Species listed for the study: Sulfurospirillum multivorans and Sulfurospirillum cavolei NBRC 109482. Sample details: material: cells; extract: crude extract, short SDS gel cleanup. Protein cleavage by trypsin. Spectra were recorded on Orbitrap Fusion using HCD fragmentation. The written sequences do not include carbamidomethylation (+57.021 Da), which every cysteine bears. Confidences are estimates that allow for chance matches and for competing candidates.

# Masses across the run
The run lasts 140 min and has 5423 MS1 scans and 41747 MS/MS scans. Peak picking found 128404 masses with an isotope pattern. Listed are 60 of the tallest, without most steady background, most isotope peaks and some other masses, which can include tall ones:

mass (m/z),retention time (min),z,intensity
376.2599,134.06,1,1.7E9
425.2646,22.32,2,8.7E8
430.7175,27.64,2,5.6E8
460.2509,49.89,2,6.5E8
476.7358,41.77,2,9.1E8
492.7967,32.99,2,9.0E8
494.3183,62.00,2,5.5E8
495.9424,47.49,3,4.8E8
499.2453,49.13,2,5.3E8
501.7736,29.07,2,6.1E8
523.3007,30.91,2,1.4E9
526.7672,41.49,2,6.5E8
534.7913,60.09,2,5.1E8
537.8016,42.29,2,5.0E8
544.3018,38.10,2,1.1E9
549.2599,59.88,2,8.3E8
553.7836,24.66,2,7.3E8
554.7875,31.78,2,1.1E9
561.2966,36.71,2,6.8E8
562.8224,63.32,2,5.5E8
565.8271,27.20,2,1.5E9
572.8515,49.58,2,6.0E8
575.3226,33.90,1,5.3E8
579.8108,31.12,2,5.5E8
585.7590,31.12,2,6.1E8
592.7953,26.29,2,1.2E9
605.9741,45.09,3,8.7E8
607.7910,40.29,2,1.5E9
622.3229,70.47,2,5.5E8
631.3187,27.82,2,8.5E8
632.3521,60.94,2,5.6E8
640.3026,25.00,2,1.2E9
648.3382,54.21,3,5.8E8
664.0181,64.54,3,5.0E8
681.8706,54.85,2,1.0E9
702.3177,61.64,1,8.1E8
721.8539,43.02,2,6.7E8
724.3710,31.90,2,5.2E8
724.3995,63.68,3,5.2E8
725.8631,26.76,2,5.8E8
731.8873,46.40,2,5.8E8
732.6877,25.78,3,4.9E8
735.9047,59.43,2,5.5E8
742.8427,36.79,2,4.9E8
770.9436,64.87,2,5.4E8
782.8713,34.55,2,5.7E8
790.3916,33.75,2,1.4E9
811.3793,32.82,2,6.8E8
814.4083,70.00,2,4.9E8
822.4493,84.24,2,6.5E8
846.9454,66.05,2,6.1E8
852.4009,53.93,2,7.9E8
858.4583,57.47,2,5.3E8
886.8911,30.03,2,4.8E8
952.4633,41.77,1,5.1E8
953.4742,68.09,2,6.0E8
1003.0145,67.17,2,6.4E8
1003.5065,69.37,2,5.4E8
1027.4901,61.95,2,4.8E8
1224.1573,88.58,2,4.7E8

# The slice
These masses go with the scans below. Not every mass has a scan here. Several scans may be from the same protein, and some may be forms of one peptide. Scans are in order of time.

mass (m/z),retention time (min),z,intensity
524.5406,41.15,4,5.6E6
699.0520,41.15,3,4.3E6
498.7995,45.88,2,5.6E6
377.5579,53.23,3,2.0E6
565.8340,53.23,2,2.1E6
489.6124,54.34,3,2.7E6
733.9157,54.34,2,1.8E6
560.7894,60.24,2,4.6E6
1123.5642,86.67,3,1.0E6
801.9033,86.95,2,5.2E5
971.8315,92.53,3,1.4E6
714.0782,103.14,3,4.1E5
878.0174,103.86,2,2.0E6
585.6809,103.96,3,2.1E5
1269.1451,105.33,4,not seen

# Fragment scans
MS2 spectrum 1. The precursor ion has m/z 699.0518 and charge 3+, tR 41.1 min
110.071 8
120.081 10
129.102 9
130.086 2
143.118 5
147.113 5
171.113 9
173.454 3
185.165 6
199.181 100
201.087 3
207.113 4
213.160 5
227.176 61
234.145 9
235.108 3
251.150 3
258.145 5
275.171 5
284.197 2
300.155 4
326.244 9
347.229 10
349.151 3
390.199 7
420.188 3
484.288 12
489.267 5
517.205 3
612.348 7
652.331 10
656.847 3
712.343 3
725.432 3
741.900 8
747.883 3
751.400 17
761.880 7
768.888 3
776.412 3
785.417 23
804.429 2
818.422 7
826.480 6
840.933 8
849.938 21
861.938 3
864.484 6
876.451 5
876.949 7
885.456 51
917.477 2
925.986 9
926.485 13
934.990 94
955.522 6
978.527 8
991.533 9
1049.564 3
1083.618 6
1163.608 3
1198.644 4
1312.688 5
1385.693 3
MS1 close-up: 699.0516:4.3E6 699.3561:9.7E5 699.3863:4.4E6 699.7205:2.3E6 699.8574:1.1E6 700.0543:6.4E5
Annotated peaks:
y1 +K: 147.113
y2 +S: 234.145
y3 +L: 347.229
y4 +H: 484.288
y5 +Q: 612.348
y6 +I: 725.432
y7 +T: 826.480
y8 +E: 955.522
y9 +K: 1083.618
y10 +D: 1198.644
y11 +N: 1312.688
y11++: 656.847
y13++ +GL: 741.900
y14++ +S: 785.417
y15++ +E: 849.938
y16++ +A: 885.456
y17++ +V: 934.990
y18++ +I: 991.533
b2 +II: 227.176
b3 +V: 326.244
y1-H2O: 129.102
y1-NH3: 130.086
y14-H2O++: 776.412
y15-H2O++: 840.933
y16-H2O++: 876.451
y16-NH3++: 876.949
y17-H2O++: 925.986
y17-NH3++: 926.485
a2: 199.181
internal-VA-CO: 143.118
internal-VA: 171.113
internal-IV-CO: 185.165
internal-AE: 201.087
internal-IV: 213.160
internal-HL: 251.150
internal-KE: 258.145
internal-IVA: 284.197
internal-VAE: 300.155
immonium H: 110.071
First choice: IIVAESGLNDKETIQHLSK
Confidence in the match: very strong, 99%
Alternatives: n/a
From: Indole-3-glycerol phosphate synthase (trpC, A0AA86ALM0)
Looks chimeric with: FSNANIVYVDQK/2 at m/z 699.36, with b2 235.108, y2 275.171, b3 349.151, y3 390.199, b4 420.188, y4 489.267, y5 652.331, y6 751.400, y7 864.484, y8 978.527, y9 1049.564, y10 1163.608

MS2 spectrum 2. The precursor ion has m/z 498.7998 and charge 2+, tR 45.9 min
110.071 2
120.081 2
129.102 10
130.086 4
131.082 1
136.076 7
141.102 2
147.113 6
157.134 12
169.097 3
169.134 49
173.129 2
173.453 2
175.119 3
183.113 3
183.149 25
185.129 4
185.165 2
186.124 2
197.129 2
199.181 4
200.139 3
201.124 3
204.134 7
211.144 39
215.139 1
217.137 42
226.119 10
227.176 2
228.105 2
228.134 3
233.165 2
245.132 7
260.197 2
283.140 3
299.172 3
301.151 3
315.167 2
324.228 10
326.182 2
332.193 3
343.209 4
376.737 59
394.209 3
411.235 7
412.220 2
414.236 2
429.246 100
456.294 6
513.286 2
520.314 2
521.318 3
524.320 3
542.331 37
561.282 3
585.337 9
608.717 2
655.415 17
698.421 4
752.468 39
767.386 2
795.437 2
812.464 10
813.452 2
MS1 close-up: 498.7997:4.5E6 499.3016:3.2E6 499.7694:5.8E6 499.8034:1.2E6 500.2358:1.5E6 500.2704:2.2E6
Annotated peaks:
y1 +K: 147.113
y2 +G: 204.134
y3 +Q: 332.193
y4 +P: 429.246
y5 +I: 542.331
y6 +L: 655.415
y7 +P: 752.468
y7++: 376.737
b2 +LM: 245.132
y1-H2O: 129.102
y1-NH3: 130.086
y2-H2O: 186.124
y3-NH3: 315.167
y4-H2O: 411.235
y4-NH3: 412.220
a2: 217.137
internal-PL-CO: 183.149
internal-LI-CO: 199.181
internal-PL: 211.144
internal-PQ: 226.119
internal-LI: 227.176
internal-PQG: 283.140
internal-PLI: 324.228
First choice: LMPLIPQGK
Confidence in the match: very strong, 99%
Alternatives: n/a
From: Indole-3-glycerol phosphate synthase (trpC, A0AA86ALM0)

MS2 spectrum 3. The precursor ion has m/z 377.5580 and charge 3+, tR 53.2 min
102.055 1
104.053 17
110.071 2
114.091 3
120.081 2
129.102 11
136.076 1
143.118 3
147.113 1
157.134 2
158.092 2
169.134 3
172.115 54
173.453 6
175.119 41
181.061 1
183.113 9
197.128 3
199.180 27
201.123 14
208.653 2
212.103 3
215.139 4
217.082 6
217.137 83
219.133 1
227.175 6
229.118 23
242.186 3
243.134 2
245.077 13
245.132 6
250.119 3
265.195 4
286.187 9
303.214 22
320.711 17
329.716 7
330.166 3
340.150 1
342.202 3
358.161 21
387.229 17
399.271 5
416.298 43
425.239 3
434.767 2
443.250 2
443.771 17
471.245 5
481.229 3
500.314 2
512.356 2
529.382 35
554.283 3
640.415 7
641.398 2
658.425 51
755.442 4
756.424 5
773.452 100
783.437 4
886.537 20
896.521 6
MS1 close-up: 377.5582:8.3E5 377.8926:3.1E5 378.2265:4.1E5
Annotated peaks:
y1 +R: 175.119
y2 +K: 303.214
y3 +I: 416.298
y3++: 208.653
y4 +I: 529.382
y4++: 265.195
y5 +E: 658.425
y5++: 329.716
y6 +D: 773.452
y6++: 387.229
y7 +L: 886.537
y7++: 443.771
y8++ +I: 500.314
b2 +MI: 245.132
y1-NH3: 158.092
y2-NH3: 286.187
y3-NH3: 399.271
y4-NH3: 512.356
y5-H2O: 640.415
y5-NH3: 641.398
y5-H2O++: 320.711
y6-H2O: 755.442
y6-NH3: 756.424
y7-H2O++: 434.767
a2: 217.137
internal-IL-CO: 199.180
internal-LD-CO: 201.123
internal-EI-CO: 215.139
internal-DE-CO: 217.082
internal-IL: 227.175
internal-LD: 229.118
internal-IK: 242.186
internal-EI: 243.134
internal-DE: 245.077
internal-LDE-H2O: 340.150
internal-ILD: 342.202
internal-LDE: 358.161
internal-ILDE: 471.245
immonium E: 102.055
immonium M: 104.053
First choice: MILDEIIKR
Confidence in the match: very strong, 99%
Alternatives: n/a
From: Indole-3-glycerol phosphate synthase (trpC, A0AA86ALM0)

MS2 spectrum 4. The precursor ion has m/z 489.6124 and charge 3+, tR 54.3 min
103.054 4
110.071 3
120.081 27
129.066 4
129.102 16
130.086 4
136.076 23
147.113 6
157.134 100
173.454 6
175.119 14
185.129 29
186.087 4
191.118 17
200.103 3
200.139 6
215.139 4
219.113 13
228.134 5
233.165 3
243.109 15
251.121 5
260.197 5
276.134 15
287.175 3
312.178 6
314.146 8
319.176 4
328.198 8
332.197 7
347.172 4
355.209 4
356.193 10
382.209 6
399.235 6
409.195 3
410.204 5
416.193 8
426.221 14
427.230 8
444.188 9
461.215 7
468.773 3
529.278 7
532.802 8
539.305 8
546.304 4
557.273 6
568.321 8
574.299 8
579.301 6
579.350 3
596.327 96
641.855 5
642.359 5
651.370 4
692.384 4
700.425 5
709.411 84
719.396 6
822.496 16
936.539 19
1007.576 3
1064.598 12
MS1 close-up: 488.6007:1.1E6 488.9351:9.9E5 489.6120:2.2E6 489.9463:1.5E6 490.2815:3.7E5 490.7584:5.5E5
Annotated peaks:
y1 +R: 175.119
y2 +H: 312.178
y3 +N: 426.221
y4 +I: 539.305
y5 +G: 596.327
y6 +I: 709.411
y6++: 355.209
y7 +I: 822.496
y8 +N: 936.539
y8++: 468.773
y9 +A: 1007.576
y10 +G: 1064.598
y10++: 532.802
y11++ +A: 568.321
y12++ +F: 641.855
b2 +AI: 185.129
b3 +F: 332.197
y3-NH3: 409.195
y5-NH3: 579.301
y6-NH3: 692.384
a2: 157.134
internal-AG: 129.066
internal-AN: 186.087
internal-FA-CO: 191.118
internal-AGA: 200.103
internal-NI-CO: 200.139
internal-FA: 219.113
internal-NI: 228.134
internal-GAN: 243.109
internal-FAG: 276.134
internal-AGAN: 314.146
internal-FAGA: 347.172
internal-GANI: 356.193
immonium H: 110.071
immonium F: 120.081
y12++ iso1: 642.359
First choice: AIFAGANIIGINHR
Confidence in the match: very strong, 99%
Alternatives: n/a
From: Indole-3-glycerol phosphate synthase (trpC, A0AA86ALM0)

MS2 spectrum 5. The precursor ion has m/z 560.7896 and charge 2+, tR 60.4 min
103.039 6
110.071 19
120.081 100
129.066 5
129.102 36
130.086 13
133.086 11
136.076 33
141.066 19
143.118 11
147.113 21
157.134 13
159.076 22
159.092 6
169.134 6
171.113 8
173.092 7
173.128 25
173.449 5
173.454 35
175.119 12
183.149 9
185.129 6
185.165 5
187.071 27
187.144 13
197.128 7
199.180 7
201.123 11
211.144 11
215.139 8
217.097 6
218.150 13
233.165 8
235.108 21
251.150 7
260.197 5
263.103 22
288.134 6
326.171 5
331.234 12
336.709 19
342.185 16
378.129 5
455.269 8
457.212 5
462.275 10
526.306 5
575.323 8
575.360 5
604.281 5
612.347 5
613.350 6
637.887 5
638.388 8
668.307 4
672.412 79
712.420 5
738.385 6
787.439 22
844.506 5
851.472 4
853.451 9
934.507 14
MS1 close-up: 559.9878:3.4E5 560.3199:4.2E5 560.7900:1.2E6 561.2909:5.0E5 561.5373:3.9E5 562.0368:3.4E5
Annotated peaks:
y1 +K: 147.113
y2 +A: 218.150
y3 +I: 331.234
y4 +M: 462.275
y5 +L: 575.360
y6 +P: 672.412
y6++: 336.709
y7 +D: 787.439
y8 +F: 934.507
b2 +AD: 187.071
y1-H2O: 129.102
y1-NH3: 130.086
y2-NH3: 201.123
a2: 159.076
internal-IA-CO: 157.134
internal-PL-CO: 183.149
internal-IA: 185.129
internal-PL: 211.144
internal-DF-CO: 235.108
internal-DF: 263.103
internal-DPL: 326.171
internal-PLM: 342.185
internal-DFD: 378.129
internal-PLMI: 455.269
internal-DPLM: 457.212
internal-PLMIA: 526.306
immonium F: 120.081
First choice: ADFDPLMIAK
Confidence in the match: very strong, 99%
Alternatives: n/a
From: Indole-3-glycerol phosphate synthase (trpC, A0AA86ALM0)

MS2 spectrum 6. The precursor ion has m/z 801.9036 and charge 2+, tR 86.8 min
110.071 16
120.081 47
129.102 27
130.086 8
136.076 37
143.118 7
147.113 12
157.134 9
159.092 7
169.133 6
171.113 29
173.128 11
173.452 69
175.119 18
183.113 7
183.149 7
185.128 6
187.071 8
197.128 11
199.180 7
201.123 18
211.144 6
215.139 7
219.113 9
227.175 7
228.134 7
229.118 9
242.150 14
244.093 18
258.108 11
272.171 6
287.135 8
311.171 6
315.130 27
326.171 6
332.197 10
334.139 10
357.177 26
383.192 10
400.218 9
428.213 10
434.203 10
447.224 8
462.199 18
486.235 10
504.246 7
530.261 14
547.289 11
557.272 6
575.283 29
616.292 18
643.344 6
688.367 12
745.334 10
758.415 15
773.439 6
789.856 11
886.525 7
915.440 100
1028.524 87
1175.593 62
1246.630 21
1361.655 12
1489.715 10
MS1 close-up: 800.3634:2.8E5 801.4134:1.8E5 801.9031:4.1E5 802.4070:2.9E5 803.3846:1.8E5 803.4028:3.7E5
Annotated peaks:
y1 +R: 175.119
y4 +YFM: 616.292
y5 +E: 745.334
y7 +IG: 915.440
y8 +L: 1028.524
y9 +F: 1175.593
y10 +A: 1246.630
y11 +D: 1361.655
y13 +GA: 1489.715
b2 +IG: 171.113
b3 +A: 242.150
b4 +D: 357.177
b5 +A: 428.213
b6 +F: 575.283
b7 +L: 688.367
b6-H2O: 557.272
a2: 143.118
a5: 400.218
a6: 547.289
internal-AD: 187.071
internal-LI-CO: 199.180
internal-AF: 219.113
internal-LI: 227.175
internal-GAD: 244.093
internal-ADA: 258.108
internal-GADA: 315.130
internal-AFL: 332.197
internal-DAF: 334.139
internal-DAFL: 447.224
immonium F: 120.081
immonium Y: 136.076
First choice: IGADAFLIGEYFMR
Confidence in the match: very strong, 99%
Alternatives: n/a
From: Indole-3-glycerol phosphate synthase (trpC, A0AA86ALM0)

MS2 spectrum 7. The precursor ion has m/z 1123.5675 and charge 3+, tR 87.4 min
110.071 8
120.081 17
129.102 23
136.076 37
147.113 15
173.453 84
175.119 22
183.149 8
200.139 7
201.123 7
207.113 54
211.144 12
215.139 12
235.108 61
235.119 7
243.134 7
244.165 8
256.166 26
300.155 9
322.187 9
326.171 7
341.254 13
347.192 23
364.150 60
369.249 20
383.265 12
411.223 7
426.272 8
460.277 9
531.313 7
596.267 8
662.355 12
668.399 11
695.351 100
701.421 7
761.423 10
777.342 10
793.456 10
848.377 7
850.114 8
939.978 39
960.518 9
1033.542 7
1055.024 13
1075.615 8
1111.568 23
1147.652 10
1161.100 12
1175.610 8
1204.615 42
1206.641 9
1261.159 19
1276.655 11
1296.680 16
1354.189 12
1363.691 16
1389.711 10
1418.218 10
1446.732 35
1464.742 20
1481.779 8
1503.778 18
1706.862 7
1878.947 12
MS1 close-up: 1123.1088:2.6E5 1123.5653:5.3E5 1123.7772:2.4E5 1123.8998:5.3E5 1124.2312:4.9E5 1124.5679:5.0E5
Annotated peaks:
y1 +R: 175.119
y6: 793.456
y10: 1206.641
y12 +FQ: 1481.779
y15 +PHY: 1878.947
y15++: 939.978
y17++ +TE: 1055.024
y18++ +L: 1111.568
y19++ +V: 1161.100
y20++ +S: 1204.615
y21++ +I: 1261.159
y22++ +A: 1296.680
y23++ +D: 1354.189
y24++ +A: 1389.711
y25++ +G: 1418.218
y26++ +G: 1446.732
b2 +AY: 235.108
b3 +E: 364.150
b8: 777.342
b9 +A: 848.377
y12-NH3: 1464.742
a2: 207.113
internal-IS: 201.123
internal-LT: 215.139
internal-PH: 235.119
internal-EL: 243.134
internal-ELG: 300.155
immonium H: 110.071
immonium F: 120.081
immonium Y: 136.076
First choice: AYELGGADAISVLTEPHYFQGNLEYLTQIR
Confidence in the match: very strong, 99%
Alternatives: n/a
From: Indole-3-glycerol phosphate synthase (trpC, A0AA86ALM0)

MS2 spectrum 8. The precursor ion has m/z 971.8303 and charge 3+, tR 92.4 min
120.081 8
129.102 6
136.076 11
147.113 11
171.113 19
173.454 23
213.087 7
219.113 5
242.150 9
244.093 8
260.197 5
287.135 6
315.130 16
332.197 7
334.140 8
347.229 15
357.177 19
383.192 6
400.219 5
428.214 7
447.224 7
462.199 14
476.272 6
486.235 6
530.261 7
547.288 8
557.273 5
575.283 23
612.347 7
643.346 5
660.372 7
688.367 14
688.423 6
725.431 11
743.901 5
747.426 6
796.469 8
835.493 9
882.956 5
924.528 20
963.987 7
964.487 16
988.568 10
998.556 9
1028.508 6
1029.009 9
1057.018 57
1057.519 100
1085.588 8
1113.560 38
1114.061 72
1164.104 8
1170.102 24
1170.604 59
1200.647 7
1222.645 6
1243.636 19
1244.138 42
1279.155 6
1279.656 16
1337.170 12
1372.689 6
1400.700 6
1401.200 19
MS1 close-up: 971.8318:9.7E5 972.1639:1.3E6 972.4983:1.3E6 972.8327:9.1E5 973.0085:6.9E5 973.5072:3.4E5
Compared with scan 6, this peptide measures about 1310.68 Da heavier. Recurring here: scan 6's b2, b3, b4, b5, b6 and b7.
Annotated peaks:
y1 +K: 147.113
y2 +I: 260.197
y3 +S: 347.229
y4 +E: 476.272
y7 +ASL: 747.426
y9 +IQ: 988.568
y11 +PD: 1200.647
y16++: 963.987
y17++ +E: 1028.508
y18++ +G: 1057.018
y19++ +I: 1113.560
y20++ +L: 1170.102
y21++ +F: 1243.636
y22++ +A: 1279.155
y25++ +GAD: 1400.700
b2 +IG: 171.113
b3 +A: 242.150
b4 +D: 357.177
b5 +A: 428.214
b6 +F: 575.283
b7 +L: 688.367
y1-H2O: 129.102
y10-H2O: 1085.588
b6-H2O: 557.273
a5: 400.219
a6: 547.288
a7: 660.372
internal-GAD: 244.093
internal-QAS: 287.135
internal-GADA: 315.130
internal-AFL: 332.197
internal-DAF: 334.140
internal-DAFL: 447.224
immonium F: 120.081
immonium Y: 136.076
y16++ iso1: 964.487
y17++ iso1: 1029.009
y18++ iso1: 1057.519
y19++ iso1: 1114.061
y20++ iso1: 1170.604
y21++ iso1: 1244.138
y22++ iso1: 1279.656
y25++ iso1: 1401.200
First choice: IGADAFLIGEYFMREPDIQASLESIK
Confidence in the match: very strong, 99%
Alternatives: n/a
From: Indole-3-glycerol phosphate synthase (trpC, A0AA86ALM0)

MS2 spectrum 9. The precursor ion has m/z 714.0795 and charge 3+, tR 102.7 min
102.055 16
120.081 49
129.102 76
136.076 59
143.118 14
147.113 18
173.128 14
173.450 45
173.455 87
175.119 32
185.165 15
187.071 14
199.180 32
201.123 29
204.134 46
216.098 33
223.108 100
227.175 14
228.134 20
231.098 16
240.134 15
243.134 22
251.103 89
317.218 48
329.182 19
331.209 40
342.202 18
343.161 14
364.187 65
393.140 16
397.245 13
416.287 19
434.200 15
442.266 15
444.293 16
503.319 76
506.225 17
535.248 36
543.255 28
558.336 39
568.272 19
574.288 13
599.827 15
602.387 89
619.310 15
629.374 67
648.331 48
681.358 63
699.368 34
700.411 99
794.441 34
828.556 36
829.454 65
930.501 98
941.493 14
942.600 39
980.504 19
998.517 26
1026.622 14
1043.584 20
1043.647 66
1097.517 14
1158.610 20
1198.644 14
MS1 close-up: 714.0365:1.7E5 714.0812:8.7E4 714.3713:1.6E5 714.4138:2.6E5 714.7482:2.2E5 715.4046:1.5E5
Annotated peaks:
y1 +K: 147.113
y2 +G: 204.134
y3 +L: 317.218
y4 +V: 416.287
y5 +S: 503.319
y6 +V: 602.387
y8 +LL: 828.556
y9 +N: 942.600
y10 +T: 1043.647
b6: 699.368
b8 +IE: 941.493
b9 +G: 998.517
y1-H2O: 129.102
y10-NH3: 1026.622
b5-H2O: 568.272
b6-H2O: 681.358
b7-H2O: 794.441
b9-H2O: 980.504
b12-NH3++: 648.331
a1: 102.055
internal-KAE: 329.182
internal-KAEL: 442.266
First choice: EQKAELIEGVTNLLVSVLGK
Confidence in the match: very strong, 99%
Alternatives: n/a
From: Tautomerase (SMUL_1394, A0AA86DZC3)
Looks chimeric with: SYLIDLNYDITEAANIGVR/3 at m/z 714.04, with y1 175.119, b2 251.103, y3 331.209, b3 364.187, y4 444.293, y5 558.336, y6 629.374, y7 700.411, y8 829.454, y9 930.501, y10 1043.584, b9 1097.517, y11 1158.610

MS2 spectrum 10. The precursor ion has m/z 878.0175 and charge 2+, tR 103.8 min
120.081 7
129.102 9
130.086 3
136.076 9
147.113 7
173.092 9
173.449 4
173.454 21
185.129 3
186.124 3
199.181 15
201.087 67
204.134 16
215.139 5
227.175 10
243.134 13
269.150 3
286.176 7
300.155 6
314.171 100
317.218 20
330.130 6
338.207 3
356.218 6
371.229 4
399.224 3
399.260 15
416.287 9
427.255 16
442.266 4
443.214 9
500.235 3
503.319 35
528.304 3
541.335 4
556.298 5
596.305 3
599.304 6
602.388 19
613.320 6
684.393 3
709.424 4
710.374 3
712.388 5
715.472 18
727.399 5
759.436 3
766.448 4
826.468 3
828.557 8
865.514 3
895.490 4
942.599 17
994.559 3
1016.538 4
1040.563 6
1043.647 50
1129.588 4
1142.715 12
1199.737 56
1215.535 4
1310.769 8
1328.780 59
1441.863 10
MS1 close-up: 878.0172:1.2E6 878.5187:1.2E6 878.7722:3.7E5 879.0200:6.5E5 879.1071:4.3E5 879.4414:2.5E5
Against scan 9, this peptide measures about 385.20 Da lighter. Recurring here: scan 9's y2, y3, y4, y5, y6, y8, y9 and y10. Shifted by that mass: that scan's b6 to 314.171 (b3 here), b8 to 556.298 (b5 here), b9 to 613.320 (b6 here).
Annotated peaks:
y1 +K: 147.113
y2 +G: 204.134
y3 +L: 317.218
y4 +V: 416.287
y5 +S: 503.319
y6 +V: 602.388
y7 +L: 715.472
y8 +L: 828.557
y9 +N: 942.599
y10 +T: 1043.647
y11 +V: 1142.715
y12 +G: 1199.737
y13 +E: 1328.780
y14 +I: 1441.863
b2 +AE: 201.087
b3 +L: 314.171
b4 +I: 427.255
b5 +E: 556.298
b6 +G: 613.320
b7 +V: 712.388
b10 +TNL: 1040.563
y1-H2O: 129.102
y1-NH3: 130.086
y2-H2O: 186.124
y4-NH3: 399.260
y13-H2O: 1310.769
a2: 173.092
a3: 286.176
a5: 528.304
a7: 684.393
internal-LI-CO: 199.181
internal-EL-CO: 215.139
internal-LI: 227.175
internal-EL: 243.134
internal-IEG: 300.155
internal-ELI-H2O: 338.207
internal-ELI: 356.218
internal-IEGV: 399.224
internal-TNLL: 442.266
First choice: AELIEGVTNLLVSVLGK
Confidence in the match: very strong, 99%
Alternatives: n/a
From: Tautomerase (SMUL_1394, A0AA86DZC3)

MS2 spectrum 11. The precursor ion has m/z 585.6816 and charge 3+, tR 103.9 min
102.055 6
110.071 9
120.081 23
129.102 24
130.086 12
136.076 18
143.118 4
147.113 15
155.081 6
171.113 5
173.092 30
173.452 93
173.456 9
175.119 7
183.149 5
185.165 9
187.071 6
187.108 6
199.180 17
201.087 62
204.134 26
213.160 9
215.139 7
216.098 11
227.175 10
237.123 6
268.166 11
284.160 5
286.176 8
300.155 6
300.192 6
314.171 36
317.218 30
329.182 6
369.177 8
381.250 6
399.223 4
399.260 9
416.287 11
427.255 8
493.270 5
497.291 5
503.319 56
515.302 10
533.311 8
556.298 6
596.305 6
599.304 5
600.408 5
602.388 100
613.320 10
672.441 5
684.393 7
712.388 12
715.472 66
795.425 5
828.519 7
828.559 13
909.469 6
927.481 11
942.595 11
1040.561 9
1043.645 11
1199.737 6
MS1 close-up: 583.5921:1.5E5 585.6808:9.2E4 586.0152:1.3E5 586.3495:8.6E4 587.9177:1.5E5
The same neutral mass as scan 10, at another charge and at about the same time. The peaks in common include scan 10's y4, y5, y6, y7, y8, y9, y10 and y12.
Annotated peaks:
y1 +K: 147.113
y2 +G: 204.134
y3 +L: 317.218
y4 +V: 416.287
y5 +S: 503.319
y6 +V: 602.388
y7 +L: 715.472
y8 +L: 828.559
y9 +N: 942.595
y10 +T: 1043.645
y12 +GV: 1199.737
b2 +AE: 201.087
b3 +L: 314.171
b4 +I: 427.255
b5 +E: 556.298
b6 +G: 613.320
b7 +V: 712.388
b9 +TN: 927.481
b10 +L: 1040.561
y1-H2O: 129.102
y1-NH3: 130.086
y2-NH3: 187.108
y3-NH3: 300.192
y4-NH3: 399.260
b8-H2O: 795.425
b9-H2O: 909.469
a2: 173.092
a3: 286.176
a7: 684.393
internal-LG-CO: 143.118
internal-LG: 171.113
internal-LV-CO: 185.165
internal-EG: 187.071
internal-LI-CO: 199.180
internal-LV: 213.160
internal-TN: 216.098
internal-LI: 227.175
internal-IEG: 300.155
internal-TNL: 329.182
internal-IEGV: 399.223
immonium E: 102.055
First choice: AELIEGVTNLLVSVLGK
Confidence in the match: very strong, 99%
Alternatives: n/a
From: Tautomerase (SMUL_1394, A0AA86DZC3)

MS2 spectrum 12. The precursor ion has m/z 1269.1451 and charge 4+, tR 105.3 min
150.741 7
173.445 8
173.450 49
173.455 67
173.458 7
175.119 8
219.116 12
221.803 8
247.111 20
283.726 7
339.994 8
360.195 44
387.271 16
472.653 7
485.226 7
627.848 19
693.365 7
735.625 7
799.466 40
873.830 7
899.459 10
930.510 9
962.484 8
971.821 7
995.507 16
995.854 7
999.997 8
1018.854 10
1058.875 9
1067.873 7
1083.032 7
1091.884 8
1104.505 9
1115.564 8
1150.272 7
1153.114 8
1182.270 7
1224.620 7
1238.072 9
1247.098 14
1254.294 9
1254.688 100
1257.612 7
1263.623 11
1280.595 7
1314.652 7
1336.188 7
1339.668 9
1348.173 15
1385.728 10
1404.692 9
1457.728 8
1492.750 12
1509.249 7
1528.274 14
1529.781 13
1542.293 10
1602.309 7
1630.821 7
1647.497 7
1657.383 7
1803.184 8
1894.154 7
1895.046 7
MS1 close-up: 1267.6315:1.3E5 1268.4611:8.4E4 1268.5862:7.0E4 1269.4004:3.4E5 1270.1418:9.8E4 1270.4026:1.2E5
Annotated peaks: no ion series assigned
First choice: no peptide assigned

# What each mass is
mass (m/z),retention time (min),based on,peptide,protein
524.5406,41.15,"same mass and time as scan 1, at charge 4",IIVAESGLNDKETIQHLSK,trpC
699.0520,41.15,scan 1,IIVAESGLNDKETIQHLSK,trpC
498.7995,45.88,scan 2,LMPLIPQGK,trpC
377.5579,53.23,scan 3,MILDEIIKR,trpC
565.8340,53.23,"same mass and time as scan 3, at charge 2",MILDEIIKR,trpC
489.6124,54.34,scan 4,AIFAGANIIGINHR,trpC
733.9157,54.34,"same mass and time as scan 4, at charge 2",AIFAGANIIGINHR,trpC
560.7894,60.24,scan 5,ADFDPLMIAK,trpC
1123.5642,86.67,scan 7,AYELGGADAISVLTEPHYFQGNLEYLTQIR,trpC
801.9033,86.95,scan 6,IGADAFLIGEYFMR,trpC
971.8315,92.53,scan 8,IGADAFLIGEYFMREPDIQASLESIK,trpC
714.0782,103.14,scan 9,EQKAELIEGVTNLLVSVLGK,Tautomerase (A0AA86DZC3)
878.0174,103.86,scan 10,AELIEGVTNLLVSVLGK,Tautomerase (A0AA86DZC3)
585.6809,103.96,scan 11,AELIEGVTNLLVSVLGK,Tautomerase (A0AA86DZC3)
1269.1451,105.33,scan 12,unknown,-

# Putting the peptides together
- Scans 1, 2, 3, 4, 5, 6, 7 and 8: 8 peptides of Indole-3-glycerol phosphate synthase (trpC, A0AA86ALM0). These scans cover residues 1-9, 70-109, 178-191 and 206-259 of its 262 residues.
- Scans 9, 10 and 11: 2 peptides of Tautomerase (SMUL_1394, A0AA86DZC3). These scans cover residues 16-35 of its 68 residues.